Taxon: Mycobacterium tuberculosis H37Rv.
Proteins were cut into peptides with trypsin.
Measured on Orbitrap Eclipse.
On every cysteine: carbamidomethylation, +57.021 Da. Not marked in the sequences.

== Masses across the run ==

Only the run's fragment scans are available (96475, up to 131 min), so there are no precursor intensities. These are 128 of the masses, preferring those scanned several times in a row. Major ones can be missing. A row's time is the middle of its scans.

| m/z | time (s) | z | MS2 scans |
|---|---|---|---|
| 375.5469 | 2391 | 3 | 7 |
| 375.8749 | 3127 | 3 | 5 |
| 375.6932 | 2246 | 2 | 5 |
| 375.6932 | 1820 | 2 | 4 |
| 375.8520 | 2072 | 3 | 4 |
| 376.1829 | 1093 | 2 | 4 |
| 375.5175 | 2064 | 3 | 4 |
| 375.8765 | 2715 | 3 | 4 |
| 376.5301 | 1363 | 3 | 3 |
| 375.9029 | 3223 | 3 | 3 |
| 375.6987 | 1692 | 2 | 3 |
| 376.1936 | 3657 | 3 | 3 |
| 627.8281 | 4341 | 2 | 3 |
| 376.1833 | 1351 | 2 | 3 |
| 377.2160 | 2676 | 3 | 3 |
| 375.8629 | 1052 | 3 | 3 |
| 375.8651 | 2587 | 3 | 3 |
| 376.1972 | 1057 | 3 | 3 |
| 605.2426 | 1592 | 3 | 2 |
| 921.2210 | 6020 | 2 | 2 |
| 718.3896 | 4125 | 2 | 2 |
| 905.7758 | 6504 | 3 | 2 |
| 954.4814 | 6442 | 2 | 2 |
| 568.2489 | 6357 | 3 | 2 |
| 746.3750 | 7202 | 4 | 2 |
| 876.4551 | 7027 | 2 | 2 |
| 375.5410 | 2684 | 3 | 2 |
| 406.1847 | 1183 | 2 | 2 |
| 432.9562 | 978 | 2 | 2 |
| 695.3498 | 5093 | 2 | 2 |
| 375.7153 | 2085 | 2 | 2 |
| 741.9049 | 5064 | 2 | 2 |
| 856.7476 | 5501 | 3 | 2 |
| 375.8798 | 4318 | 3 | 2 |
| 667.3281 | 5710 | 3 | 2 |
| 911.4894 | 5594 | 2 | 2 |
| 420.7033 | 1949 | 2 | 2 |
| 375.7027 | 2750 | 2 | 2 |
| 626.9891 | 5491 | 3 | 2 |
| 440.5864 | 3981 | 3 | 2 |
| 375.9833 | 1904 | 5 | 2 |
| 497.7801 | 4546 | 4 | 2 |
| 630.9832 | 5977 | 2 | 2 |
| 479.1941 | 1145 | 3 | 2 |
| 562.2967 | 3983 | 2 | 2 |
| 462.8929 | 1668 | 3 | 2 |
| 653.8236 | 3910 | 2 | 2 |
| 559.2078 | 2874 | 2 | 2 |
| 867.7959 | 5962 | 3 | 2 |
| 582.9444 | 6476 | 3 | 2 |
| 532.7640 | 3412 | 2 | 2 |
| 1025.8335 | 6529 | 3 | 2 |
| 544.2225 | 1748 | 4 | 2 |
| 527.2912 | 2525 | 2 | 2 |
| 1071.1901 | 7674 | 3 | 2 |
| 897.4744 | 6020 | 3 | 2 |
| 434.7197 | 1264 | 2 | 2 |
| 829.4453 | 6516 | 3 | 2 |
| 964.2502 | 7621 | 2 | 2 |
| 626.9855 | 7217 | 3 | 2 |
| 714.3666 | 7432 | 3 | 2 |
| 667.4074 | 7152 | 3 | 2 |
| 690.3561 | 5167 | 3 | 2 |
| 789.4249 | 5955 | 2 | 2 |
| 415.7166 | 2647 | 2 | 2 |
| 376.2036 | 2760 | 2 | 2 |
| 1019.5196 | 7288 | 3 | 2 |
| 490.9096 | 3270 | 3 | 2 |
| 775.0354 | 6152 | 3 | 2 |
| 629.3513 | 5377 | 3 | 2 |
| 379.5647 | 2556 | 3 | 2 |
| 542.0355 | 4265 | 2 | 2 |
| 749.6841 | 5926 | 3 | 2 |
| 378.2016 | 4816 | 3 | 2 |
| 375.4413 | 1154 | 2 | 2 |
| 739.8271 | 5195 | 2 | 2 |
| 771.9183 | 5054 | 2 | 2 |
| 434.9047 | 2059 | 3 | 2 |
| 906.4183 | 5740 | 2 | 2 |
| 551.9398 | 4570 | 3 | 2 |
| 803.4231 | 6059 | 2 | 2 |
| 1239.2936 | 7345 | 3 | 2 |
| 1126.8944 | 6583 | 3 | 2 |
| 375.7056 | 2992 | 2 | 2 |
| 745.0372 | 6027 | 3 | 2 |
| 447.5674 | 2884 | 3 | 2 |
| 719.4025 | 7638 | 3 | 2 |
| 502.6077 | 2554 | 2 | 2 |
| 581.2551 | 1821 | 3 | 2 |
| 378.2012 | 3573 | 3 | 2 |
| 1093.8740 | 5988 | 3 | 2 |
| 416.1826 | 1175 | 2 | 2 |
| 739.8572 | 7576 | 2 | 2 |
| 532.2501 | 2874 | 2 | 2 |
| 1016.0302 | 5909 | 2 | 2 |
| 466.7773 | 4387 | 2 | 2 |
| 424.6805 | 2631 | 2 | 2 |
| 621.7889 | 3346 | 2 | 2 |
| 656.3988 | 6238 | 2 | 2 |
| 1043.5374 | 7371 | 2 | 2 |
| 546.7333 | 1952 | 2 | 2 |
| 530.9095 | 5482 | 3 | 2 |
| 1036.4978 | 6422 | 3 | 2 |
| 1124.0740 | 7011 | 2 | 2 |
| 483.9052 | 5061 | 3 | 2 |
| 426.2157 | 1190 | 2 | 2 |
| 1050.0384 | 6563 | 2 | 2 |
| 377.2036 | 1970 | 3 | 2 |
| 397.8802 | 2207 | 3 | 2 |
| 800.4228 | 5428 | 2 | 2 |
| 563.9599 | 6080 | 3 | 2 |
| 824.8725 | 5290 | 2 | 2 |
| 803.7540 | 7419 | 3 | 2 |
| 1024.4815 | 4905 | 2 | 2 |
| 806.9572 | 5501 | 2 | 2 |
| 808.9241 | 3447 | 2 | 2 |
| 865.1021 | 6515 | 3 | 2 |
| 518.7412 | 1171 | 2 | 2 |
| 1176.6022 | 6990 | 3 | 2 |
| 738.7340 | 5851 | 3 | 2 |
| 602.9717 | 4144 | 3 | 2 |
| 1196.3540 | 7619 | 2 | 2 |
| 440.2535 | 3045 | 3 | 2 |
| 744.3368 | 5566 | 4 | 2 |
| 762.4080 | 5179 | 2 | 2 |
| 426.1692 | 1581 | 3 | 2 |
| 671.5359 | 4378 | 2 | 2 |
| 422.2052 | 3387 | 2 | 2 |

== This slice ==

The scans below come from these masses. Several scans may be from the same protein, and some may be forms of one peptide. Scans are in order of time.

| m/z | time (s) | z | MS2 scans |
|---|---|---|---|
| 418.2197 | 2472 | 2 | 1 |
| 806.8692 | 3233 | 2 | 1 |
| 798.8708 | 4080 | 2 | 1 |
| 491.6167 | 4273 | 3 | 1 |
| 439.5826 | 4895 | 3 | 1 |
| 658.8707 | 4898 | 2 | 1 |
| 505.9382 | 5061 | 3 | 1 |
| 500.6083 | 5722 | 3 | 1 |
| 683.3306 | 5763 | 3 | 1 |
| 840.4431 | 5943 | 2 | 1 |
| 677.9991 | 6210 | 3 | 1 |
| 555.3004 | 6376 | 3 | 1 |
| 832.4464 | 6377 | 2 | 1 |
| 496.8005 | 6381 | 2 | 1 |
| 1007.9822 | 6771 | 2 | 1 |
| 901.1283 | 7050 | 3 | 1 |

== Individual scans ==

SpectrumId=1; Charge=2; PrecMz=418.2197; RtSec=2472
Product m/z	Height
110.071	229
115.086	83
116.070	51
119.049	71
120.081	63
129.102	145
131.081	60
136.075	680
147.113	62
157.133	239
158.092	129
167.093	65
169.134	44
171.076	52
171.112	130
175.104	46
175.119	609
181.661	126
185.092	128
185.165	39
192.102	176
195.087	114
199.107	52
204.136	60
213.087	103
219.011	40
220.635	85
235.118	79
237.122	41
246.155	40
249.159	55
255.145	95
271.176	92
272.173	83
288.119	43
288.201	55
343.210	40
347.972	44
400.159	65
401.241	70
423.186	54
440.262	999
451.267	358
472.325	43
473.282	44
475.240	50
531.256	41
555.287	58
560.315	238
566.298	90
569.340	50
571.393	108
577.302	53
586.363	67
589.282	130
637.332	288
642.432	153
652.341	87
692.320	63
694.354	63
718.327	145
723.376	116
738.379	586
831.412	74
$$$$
Peak assignments: 175.12: y1; 288.20: y2; 451.27: y3; 566.30: y4; 637.33: y5; 738.38: y6; 199.11: b2; 158.09: y1-17; 271.18: y2-17; 171.11: a2; 288.12: TAD internal; 136.08: Y immonium
Best hit: PTADYLR
Probability correct: 99%

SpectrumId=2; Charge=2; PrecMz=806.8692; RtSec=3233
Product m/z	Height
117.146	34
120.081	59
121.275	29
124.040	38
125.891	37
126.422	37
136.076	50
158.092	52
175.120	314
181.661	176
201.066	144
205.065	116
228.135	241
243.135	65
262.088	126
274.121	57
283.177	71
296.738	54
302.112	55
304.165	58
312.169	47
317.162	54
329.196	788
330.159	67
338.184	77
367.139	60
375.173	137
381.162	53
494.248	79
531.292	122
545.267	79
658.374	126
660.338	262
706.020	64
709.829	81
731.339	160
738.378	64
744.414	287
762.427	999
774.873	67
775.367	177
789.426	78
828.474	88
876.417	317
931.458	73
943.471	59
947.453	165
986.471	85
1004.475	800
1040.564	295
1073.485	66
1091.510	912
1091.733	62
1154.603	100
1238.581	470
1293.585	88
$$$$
Peak assignments: 175.12: y1; 304.17: y2; 531.29: y4; 660.34: y5; 775.37: y6; 876.42: y7; 947.45: y8; 1004.48: y9; 1091.51: y10; 1238.58: y11; 228.14: b3; 375.17: b4; 158.09: y1-17; 986.47: y9-18; 774.87: p-64(2+); 205.07: GM[Oxidation] internal; 262.09: GGM[Oxidation] internal; 120.08: F immonium
Best hit: LGGM[Oxidation]FSGATDEQVER
Probability correct: 99%

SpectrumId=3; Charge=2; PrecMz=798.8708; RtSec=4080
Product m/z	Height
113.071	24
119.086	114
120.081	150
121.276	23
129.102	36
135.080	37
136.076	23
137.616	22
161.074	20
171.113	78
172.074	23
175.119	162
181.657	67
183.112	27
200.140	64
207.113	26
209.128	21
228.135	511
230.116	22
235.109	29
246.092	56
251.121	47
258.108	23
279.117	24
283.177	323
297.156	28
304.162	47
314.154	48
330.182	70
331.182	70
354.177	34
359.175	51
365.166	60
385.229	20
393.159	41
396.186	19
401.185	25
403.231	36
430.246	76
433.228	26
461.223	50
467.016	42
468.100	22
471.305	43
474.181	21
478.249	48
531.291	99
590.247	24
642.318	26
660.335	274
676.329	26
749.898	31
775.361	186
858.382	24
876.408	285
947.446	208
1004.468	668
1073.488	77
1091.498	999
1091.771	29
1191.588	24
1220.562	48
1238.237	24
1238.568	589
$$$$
Relative to scan 2, this peptide measures about 16.00 Da lighter. Recurring here: scan 2's y4, y5, y6, y7, y8, y9, y10 and y11. Moved by the same mass: scan 2's b4 to 359.18.
Peak assignments: 175.12: y1; 304.16: y2; 403.23: y3; 531.29: y4; 660.34: y5; 775.36: y6; 876.41: y7; 947.45: y8; 1004.47: y9; 1091.50: y10; 1238.57: y11; 171.11: b2; 228.14: b3; 359.18: b4; 642.32: y5-18; 1073.49: y10-18; 1220.56: y11-18; 200.14: a3; 331.18: a4; 207.11: FS-28 internal; 230.12: GAT internal; 235.11: FS internal; 246.09: GGM internal; 251.12: MF-28 internal; 258.11: EQ internal; 279.12: MF internal; 393.16: GGMF internal; 474.18: TDEQ internal; 120.08: F immonium
Best hit: LGGMFSGATDEQVER
Probability correct: 99%

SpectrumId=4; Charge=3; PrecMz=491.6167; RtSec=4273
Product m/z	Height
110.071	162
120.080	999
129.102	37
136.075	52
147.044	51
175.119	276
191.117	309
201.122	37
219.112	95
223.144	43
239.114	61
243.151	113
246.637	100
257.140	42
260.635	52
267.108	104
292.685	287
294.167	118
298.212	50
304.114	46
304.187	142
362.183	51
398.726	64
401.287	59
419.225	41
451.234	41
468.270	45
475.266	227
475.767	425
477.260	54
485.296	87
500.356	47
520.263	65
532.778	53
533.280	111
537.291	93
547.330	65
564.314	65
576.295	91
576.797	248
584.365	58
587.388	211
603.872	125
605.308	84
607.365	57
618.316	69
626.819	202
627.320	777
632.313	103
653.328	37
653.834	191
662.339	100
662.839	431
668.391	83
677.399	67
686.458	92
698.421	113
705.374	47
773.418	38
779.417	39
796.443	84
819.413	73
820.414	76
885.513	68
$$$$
Peak assignments: 175.12: y1; 485.30: y4; 243.15: y4(2+); 584.37: y5; 292.69: y5(2+); 796.44: y7; 398.73: y7(2+); 547.33: y10(2+); 603.87: y11(2+); 668.39: y12(2+); 267.11: b2; 451.23: b4; 564.31: b5; 677.40: b6; 468.27: y4-17; 779.42: y7-17; 362.18: b3-18; 239.11: a2; 298.21: LAL internal; 110.07: H immonium
Best hit: HELALLPDVPGRR
Probability correct: 99%

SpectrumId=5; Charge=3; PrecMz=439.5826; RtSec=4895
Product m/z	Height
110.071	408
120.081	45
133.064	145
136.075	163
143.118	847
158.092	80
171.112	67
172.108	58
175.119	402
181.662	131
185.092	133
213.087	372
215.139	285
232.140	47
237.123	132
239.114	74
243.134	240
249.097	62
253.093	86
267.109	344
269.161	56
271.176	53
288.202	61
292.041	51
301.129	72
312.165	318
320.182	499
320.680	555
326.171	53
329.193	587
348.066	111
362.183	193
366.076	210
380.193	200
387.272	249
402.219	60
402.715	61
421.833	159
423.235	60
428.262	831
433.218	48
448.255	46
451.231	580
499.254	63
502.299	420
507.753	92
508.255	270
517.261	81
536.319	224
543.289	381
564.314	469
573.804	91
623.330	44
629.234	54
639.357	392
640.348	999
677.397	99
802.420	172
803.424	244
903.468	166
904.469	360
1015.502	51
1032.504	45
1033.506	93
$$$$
Relative to scan 4, the neutral mass is about 156.10 Da lighter. Recurring here: scan 4's b2, b4, b5, b6 and y1. Moved by the same mass: that scan's y4 to 329.19 (y3 here), y5 to 428.26 (y4 here), y7 to 640.35 (y6 here).
Peak assignments: 175.12: y1; 232.14: y2; 329.19: y3; 428.26: y4; 543.29: y5; 640.35: y6; 267.11: b2; 380.19: b3; 451.23: b4; 564.31: b5; 677.40: b6; 158.09: y1-17; 312.17: y3-17; 249.10: b2-18; 362.18: b3-18; 433.22: b4-18; 239.11: a2; 423.24: a4; 536.32: a5; 185.09: PD-28 internal; 213.09: PD internal; 215.14: EL-28 internal; 243.13: EL internal; 326.17: LPD internal; 110.07: H immonium
Best hit: HELALLPDVPGR
Probability correct: 99%
Looks chimeric with: GLLETYHDVLR/3 at m/z 439.24, with 171.11: b2; 288.20: y2; 387.27: y3; 502.30: y4; 639.36: y5; 802.42: y6; 903.47: y7

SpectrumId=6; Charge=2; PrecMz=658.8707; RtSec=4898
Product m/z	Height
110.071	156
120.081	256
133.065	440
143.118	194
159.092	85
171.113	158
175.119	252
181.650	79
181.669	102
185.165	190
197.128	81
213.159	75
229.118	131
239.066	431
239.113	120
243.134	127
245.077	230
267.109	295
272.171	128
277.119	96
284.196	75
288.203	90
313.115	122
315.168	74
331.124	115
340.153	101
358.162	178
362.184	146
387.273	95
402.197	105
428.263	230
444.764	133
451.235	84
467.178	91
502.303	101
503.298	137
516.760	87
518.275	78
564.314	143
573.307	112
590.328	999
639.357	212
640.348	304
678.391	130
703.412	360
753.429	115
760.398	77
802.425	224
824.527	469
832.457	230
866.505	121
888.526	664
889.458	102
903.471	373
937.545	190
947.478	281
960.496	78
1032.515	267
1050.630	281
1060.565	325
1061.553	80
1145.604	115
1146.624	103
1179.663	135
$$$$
The same neutral mass as scan 5, in a different charge state and at about the same time. Recurring here: that scan's b2, b4, b5, y1, y4 and y6.
Peak assignments: 175.12: y1; 428.26: y4; 640.35: y6; 753.43: y7; 866.51: y8; 937.55: y9; 1050.63: y10; 1179.66: y11; 267.11: b2; 451.24: b4; 564.31: b5; 362.18: b3-18; 239.11: a2; 110.07: H immonium
Best hit: HELALLPDVPGR
Probability correct: 99%
Looks chimeric with: GLLETYHDVLR/2 at m/z 658.35, with 171.11: b2; 284.20: b3; 288.20: y2; 387.27: y3; 502.30: y4; 639.36: y5; 802.43: y6; 903.47: y7; 1032.52: y8

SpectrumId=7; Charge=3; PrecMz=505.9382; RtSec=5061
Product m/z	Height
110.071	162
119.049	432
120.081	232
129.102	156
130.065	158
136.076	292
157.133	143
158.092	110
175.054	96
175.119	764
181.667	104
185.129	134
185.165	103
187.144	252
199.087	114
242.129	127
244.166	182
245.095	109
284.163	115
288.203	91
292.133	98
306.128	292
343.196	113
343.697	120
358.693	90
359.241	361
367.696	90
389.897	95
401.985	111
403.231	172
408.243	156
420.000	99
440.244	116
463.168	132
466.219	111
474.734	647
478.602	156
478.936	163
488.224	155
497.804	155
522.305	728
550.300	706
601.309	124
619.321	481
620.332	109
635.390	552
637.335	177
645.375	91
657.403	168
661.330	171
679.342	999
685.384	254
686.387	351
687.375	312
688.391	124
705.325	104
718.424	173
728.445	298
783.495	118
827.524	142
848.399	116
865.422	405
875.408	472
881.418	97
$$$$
Peak assignments: 175.12: y1; 288.20: y2; 359.24: y3; 522.31: y4; 635.39: y5; 440.24: y7(2+); 637.34: b6; 367.70: b7(2+); 881.42: b8; 158.09: y1-17; 718.42: y6-64; 408.24: y7-64(2+); 619.32: b6-18; 358.69: b7-18(2+); 110.07: H immonium; 136.08: Y immonium
Best hit: EGVHTLPM[Oxidation]LYALR
Probability correct: 99%
Looks chimeric with: M[Oxidation]WEFLDR/2 at m/z 506.73, with 403.23: y3; 463.17: b3; 550.30: y4; 679.34: y5; 865.42: y6

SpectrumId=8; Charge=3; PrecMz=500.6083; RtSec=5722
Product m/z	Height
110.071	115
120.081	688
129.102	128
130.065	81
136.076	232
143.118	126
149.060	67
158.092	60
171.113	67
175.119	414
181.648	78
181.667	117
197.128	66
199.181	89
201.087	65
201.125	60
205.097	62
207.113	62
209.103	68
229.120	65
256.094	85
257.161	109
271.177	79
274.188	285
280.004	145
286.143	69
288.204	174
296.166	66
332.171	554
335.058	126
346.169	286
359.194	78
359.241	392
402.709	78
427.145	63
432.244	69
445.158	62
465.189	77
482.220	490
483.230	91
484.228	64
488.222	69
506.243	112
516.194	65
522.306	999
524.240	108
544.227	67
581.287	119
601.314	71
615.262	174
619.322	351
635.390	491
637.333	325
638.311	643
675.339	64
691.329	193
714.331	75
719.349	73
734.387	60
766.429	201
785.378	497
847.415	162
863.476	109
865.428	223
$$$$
Compared with scan 7, the neutral mass is about 15.99 Da lighter. The peaks in common include scan 7's b6, y1, y2, y3, y4 and y5. Moved by the same mass, divided by the ion's charge: that scan's b8 to 865.43, y7(2+) to 432.24.
Peak assignments: 175.12: y1; 288.20: y2; 359.24: y3; 522.31: y4; 635.39: y5; 766.43: y6; 863.48: y7; 432.24: y7(2+); 286.14: b3; 524.24: b5; 637.33: b6; 734.39: b7; 865.43: b8; 158.09: y1-17; 271.18: y2-17; 506.24: b5-18; 619.32: b6-18; 847.42: b8-18; 110.07: H immonium; 136.08: Y immonium
Best hit: EGVHTLPMLYALR
Probability correct: 99%

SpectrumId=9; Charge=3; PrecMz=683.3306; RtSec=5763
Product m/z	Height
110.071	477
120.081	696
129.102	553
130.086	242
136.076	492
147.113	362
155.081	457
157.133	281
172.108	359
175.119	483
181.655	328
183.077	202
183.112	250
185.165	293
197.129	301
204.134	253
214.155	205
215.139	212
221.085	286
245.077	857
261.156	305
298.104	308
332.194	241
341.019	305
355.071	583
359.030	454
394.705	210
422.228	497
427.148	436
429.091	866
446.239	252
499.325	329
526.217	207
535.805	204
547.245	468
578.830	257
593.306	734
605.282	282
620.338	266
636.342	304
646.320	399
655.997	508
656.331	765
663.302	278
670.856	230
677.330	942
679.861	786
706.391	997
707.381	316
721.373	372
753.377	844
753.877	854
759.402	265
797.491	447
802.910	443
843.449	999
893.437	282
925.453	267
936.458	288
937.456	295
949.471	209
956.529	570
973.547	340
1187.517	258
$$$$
Peak assignments: 147.11: y1; 204.13: y2; 261.16: y3; 332.19: y4; 446.24: y5; 593.31: y6; 706.39: y7; 843.45: y8; 422.23: y8(2+); 956.53: y9; 578.83: y11(2+); 636.34: y12(2+); 679.86: y13(2+); 753.38: y14(2+); 802.91: y15(2+); 129.10: y1-18; 130.09: y1-17; 670.86: y13-18(2+); 721.37: y14-64(2+); 183.08: b2-17; 298.10: b3-17; 427.15: b4-17; 526.22: b5-17; 1187.52: b11-18; 172.11: a2; 677.33: p-18(3+); 245.08: DE internal; 110.07: H immonium; 120.08: F immonium; 753.88: y14(2+) isotope
Best hit: QADEVM[Oxidation]SDSLLHLFNAGGK
Probability correct: 99%

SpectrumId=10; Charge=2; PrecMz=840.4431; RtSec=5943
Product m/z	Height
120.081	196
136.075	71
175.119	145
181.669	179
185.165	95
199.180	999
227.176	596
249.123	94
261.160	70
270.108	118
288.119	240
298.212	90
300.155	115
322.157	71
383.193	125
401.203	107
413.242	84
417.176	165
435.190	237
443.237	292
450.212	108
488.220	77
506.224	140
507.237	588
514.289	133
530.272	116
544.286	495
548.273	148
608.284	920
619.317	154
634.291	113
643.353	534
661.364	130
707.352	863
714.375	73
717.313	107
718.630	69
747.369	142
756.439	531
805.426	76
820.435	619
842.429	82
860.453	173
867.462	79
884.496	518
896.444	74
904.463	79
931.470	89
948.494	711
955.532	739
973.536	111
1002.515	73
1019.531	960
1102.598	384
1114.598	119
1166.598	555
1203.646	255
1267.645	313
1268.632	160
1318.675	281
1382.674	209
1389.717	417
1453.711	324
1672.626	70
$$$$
Peak assignments: 175.12: y1; 322.16: y2; 450.21: y3; 507.24: y4; 608.28: y5; 707.35: y6; 820.44: y7; 948.49: y8; 1019.53: y9; 1166.60: y10; 1267.65: y11; 1382.67: y12; 1453.71: y13; 227.18: b2; 298.21: b3; 413.24: b4; 514.29: b5; 860.45: b8; 973.54: b9; 443.24: y4-64; 544.29: y5-64; 643.35: y6-64; 756.44: y7-64; 884.50: y8-64; 931.47: y8-17; 1002.52: y9-17; 1102.60: y10-64; 1203.65: y11-64; 1318.68: y12-64; 1389.72: y13-64; 955.53: b9-18; 199.18: a2; 249.12: TF internal; 270.11: ADT-18 internal; 288.12: ADT internal; 300.16: IAD internal; 401.20: IADT internal; 435.19: ADTF internal; 120.08: F immonium
Best hit: IIADTFAQLVTGQM[Oxidation]R
Probability correct: 99%

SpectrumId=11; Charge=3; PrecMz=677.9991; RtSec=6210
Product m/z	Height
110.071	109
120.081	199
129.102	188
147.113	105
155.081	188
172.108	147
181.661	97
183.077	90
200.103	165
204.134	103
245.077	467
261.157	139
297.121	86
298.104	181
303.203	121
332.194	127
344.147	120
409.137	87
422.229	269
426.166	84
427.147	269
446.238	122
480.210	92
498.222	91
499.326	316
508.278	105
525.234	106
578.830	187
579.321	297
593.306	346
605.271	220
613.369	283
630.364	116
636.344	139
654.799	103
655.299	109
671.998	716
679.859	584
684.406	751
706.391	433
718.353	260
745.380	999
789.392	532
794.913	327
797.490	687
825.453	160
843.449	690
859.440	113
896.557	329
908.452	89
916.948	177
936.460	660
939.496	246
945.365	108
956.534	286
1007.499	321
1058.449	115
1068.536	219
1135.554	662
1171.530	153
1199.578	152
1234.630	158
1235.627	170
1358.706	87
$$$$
Compared with scan 9, this peptide measures about 15.99 Da lighter. Recurring here: that scan's y6, y7, y8, y8(2+), y9, y11(2+), y12(2+) and y13(2+). Shifted by that mass, divided by the ion's charge: that scan's y14(2+) to 745.38, y15(2+) to 794.91.
Peak assignments: 147.11: y1; 204.13: y2; 261.16: y3; 332.19: y4; 446.24: y5; 593.31: y6; 706.39: y7; 843.45: y8; 422.23: y8(2+); 956.53: y9; 578.83: y11(2+); 636.34: y12(2+); 1358.71: y13; 679.86: y13(2+); 745.38: y14(2+); 794.91: y15(2+); 859.44: y16(2+); 916.95: y17(2+); 200.10: b2; 129.10: y1-18; 183.08: b2-17; 297.12: b3-18; 298.10: b3-17; 426.17: b4-18; 427.15: b4-17; 525.23: b5-18; 945.37: b9-18; 1058.45: b10-18; 1171.53: b11-18; 654.80: b12-18(2+); 172.11: a2; 672.00: p-18(3+); 245.08: DE internal; 344.15: DEV internal; 110.07: H immonium; 120.08: F immonium; 655.30: b12-18(2+) isotope
Best hit: QADEVMSDSLLHLFNAGGK
Probability correct: 99%

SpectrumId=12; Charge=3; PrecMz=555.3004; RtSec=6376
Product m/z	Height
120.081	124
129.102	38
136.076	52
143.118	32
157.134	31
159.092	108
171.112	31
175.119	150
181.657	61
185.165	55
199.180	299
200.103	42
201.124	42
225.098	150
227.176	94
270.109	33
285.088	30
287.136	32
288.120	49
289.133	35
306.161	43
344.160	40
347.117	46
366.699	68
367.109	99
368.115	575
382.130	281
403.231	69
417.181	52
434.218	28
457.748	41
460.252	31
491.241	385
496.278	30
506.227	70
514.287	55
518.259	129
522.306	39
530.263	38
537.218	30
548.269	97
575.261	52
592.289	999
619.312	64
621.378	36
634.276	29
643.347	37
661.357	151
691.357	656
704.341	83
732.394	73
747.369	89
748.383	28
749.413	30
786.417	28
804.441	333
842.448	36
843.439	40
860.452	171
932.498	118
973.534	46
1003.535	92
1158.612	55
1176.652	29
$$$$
Against scan 10, the neutral mass is about 15.99 Da lighter. Recurring here: scan 10's b2, b5, b8, b9 and y1. Shifted by that mass: that scan's y2 to 306.16, y3 to 434.22, y4 to 491.24, y5 to 592.29, y6 to 691.36.
Peak assignments: 175.12: y1; 306.16: y2; 434.22: y3; 491.24: y4; 592.29: y5; 691.36: y6; 804.44: y7; 932.50: y8; 1003.54: y9; 227.18: b2; 514.29: b5; 661.36: b6; 732.39: b7; 860.45: b8; 973.53: b9; 289.13: y2-17; 575.26: y5-17; 457.75: y8-18(2+); 496.28: b5-18; 643.35: b6-18; 842.45: b8-18; 199.18: a2; 200.10: AQ internal; 201.12: VT internal; 270.11: ADT-18 internal; 287.14: TGQ internal; 288.12: ADT internal; 460.25: FAQL internal; 120.08: F immonium
Best hit: IIADTFAQLVTGQMR
Probability correct: 99%

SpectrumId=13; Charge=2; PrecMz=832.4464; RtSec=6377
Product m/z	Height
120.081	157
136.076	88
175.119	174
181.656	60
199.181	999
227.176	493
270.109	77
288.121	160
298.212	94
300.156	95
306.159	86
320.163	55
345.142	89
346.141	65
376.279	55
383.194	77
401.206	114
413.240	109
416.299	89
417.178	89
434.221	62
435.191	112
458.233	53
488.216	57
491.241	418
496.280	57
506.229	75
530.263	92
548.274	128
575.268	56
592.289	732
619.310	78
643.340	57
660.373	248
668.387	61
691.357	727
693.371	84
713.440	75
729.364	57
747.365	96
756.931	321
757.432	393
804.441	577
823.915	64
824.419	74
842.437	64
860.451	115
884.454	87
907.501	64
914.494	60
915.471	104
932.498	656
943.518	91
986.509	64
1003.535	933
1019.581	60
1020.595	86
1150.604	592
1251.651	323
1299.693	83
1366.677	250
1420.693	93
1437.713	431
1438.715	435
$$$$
Same neutral mass as scan 12, at another charge and at about the same time. Shared peaks include that scan's y2, y3, y4, y5, y6, y7, y8 and y9.
Peak assignments: 175.12: y1; 306.16: y2; 434.22: y3; 491.24: y4; 592.29: y5; 691.36: y6; 804.44: y7; 932.50: y8; 1003.54: y9; 1150.60: y10; 1251.65: y11; 1366.68: y12; 1437.71: y13; 227.18: b2; 298.21: b3; 413.24: b4; 860.45: b8; 914.49: y8-18; 915.47: y8-17; 986.51: y9-17; 1420.69: y13-17; 496.28: b5-18; 643.34: b6-18; 842.44: b8-18; 199.18: a2; 270.11: ADT-18 internal; 288.12: ADT internal; 300.16: IAD internal; 320.16: TFA internal; 401.21: IADT internal; 435.19: ADTF internal; 120.08: F immonium; 1438.72: y13 isotope
Best hit: IIADTFAQLVTGQMR
Probability correct: 99%

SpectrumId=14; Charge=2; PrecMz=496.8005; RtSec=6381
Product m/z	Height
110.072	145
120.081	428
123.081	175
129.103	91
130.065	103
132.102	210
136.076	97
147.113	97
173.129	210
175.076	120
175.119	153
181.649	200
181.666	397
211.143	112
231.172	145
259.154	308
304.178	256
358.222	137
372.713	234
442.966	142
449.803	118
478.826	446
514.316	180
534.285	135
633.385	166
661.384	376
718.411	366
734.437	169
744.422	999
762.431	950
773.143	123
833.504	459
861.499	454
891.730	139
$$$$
Peak assignments: 132.10: y1; 231.17: y2; 304.18: b2; 514.32: b4; 661.38: b5; 762.43: b6; 861.50: b7; 744.42: b6-18; 372.71: b6-18(2+); 633.39: a5; 734.44: a6; 833.50: a7; 211.14: PL internal; 120.08: F immonium
Best hit: FRPLFTVL
Probability correct: 99%

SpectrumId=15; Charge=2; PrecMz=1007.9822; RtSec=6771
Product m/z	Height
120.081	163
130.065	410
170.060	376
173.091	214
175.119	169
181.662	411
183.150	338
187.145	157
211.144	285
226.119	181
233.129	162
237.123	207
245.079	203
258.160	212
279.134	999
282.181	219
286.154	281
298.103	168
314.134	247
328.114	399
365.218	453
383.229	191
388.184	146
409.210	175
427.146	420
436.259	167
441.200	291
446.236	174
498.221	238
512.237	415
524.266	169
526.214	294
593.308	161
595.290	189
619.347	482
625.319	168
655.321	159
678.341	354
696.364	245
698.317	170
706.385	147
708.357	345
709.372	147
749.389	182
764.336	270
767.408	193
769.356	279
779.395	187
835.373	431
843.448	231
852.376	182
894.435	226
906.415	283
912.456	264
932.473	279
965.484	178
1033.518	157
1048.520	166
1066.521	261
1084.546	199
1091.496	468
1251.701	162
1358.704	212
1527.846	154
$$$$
Compared with scan 11, this peptide measures about 17.03 Da lighter. Recurring here: scan 11's y5, y6, y7, y8 and y13.
Peak assignments: 446.24: y5; 593.31: y6; 706.39: y7; 843.45: y8; 1358.70: y13; 298.10: b3; 427.15: b4; 526.21: b5; 906.42: b17(2+); 498.22: a5; 120.08: F immonium
Best hit: [Gln->pyro-Glu]-QADEVMSDSLLHLFNAGGK
Probability correct: 90%

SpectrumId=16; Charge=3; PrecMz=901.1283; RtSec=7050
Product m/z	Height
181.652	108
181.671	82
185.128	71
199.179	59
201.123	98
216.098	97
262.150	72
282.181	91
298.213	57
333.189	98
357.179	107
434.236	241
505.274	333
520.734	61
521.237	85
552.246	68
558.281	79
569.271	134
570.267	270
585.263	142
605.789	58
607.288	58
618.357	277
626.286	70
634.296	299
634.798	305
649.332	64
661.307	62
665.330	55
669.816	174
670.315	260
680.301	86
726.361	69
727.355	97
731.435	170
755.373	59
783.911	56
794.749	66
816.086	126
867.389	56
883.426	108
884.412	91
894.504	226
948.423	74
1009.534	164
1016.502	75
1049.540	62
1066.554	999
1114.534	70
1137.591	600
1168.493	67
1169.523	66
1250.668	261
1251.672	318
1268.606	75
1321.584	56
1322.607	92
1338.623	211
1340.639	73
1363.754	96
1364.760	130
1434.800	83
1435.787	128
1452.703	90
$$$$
Peak assignments: 262.15: y2; 333.19: y3; 434.24: y4; 505.27: y5; 618.36: y6; 731.44: y7; 894.50: y8; 1009.53: y9; 1066.55: y10; 1137.59: y11; 1250.67: y12; 1363.75: y13; 1434.80: y14; 569.27: b7; 1338.62: b14; 1049.54: y10-17; 552.25: b7-17; 680.30: b8-17; 1321.58: b14-17; 185.13: AI internal; 298.21: AIL internal; 357.18: LAGD internal; 1251.67: y12 isotope; 1364.76: y13 isotope
Best hit: GAPSANAQWGNNVAILAGDYLLATASR
Probability correct: 99%

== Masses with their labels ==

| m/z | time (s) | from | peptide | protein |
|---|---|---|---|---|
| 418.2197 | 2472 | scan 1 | PTADYLR | secY |
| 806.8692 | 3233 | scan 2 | LGGM[Oxidation]FSGATDEQVER | grcC1 |
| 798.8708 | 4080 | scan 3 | LGGMFSGATDEQVER | grcC1 |
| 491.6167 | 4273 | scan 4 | HELALLPDVPGRR | grcC1 |
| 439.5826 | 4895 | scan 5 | HELALLPDVPGR | grcC1 |
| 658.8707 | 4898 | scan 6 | HELALLPDVPGR | grcC1 |
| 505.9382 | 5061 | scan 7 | EGVHTLPM[Oxidation]LYALR | grcC1 |
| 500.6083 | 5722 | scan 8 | EGVHTLPMLYALR | grcC1 |
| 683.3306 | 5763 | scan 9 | QADEVM[Oxidation]SDSLLHLFNAGGK | grcC1 |
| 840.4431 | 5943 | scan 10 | IIADTFAQLVTGQM[Oxidation]R | grcC1 |
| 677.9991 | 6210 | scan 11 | QADEVMSDSLLHLFNAGGK | grcC1 |
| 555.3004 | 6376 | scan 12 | IIADTFAQLVTGQMR | grcC1 |
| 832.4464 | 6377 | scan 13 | IIADTFAQLVTGQMR | grcC1 |
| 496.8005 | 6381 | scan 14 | FRPLFTVL | grcC1 (or a close relative) |
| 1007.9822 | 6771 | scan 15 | [Gln->pyro-Glu]-QADEVMSDSLLHLFNAGGK | grcC1 |
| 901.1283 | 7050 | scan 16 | GAPSANAQWGNNVAILAGDYLLATASR | grcC1 |

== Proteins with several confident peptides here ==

- Scans 2, 3, 4, 5, 6, 7, 8, 9, 10, 11, 12, 13, 14, 15 and 16: 8 peptides of Nonaprenyl diphosphate synthase (grcC1, O06428). These scans cover residues 39-57, 59-66, 108-134, 146-160, 193-207, 245-257 and 309-321 of its 335 residues. 1 of the peptides could also come from a close relative.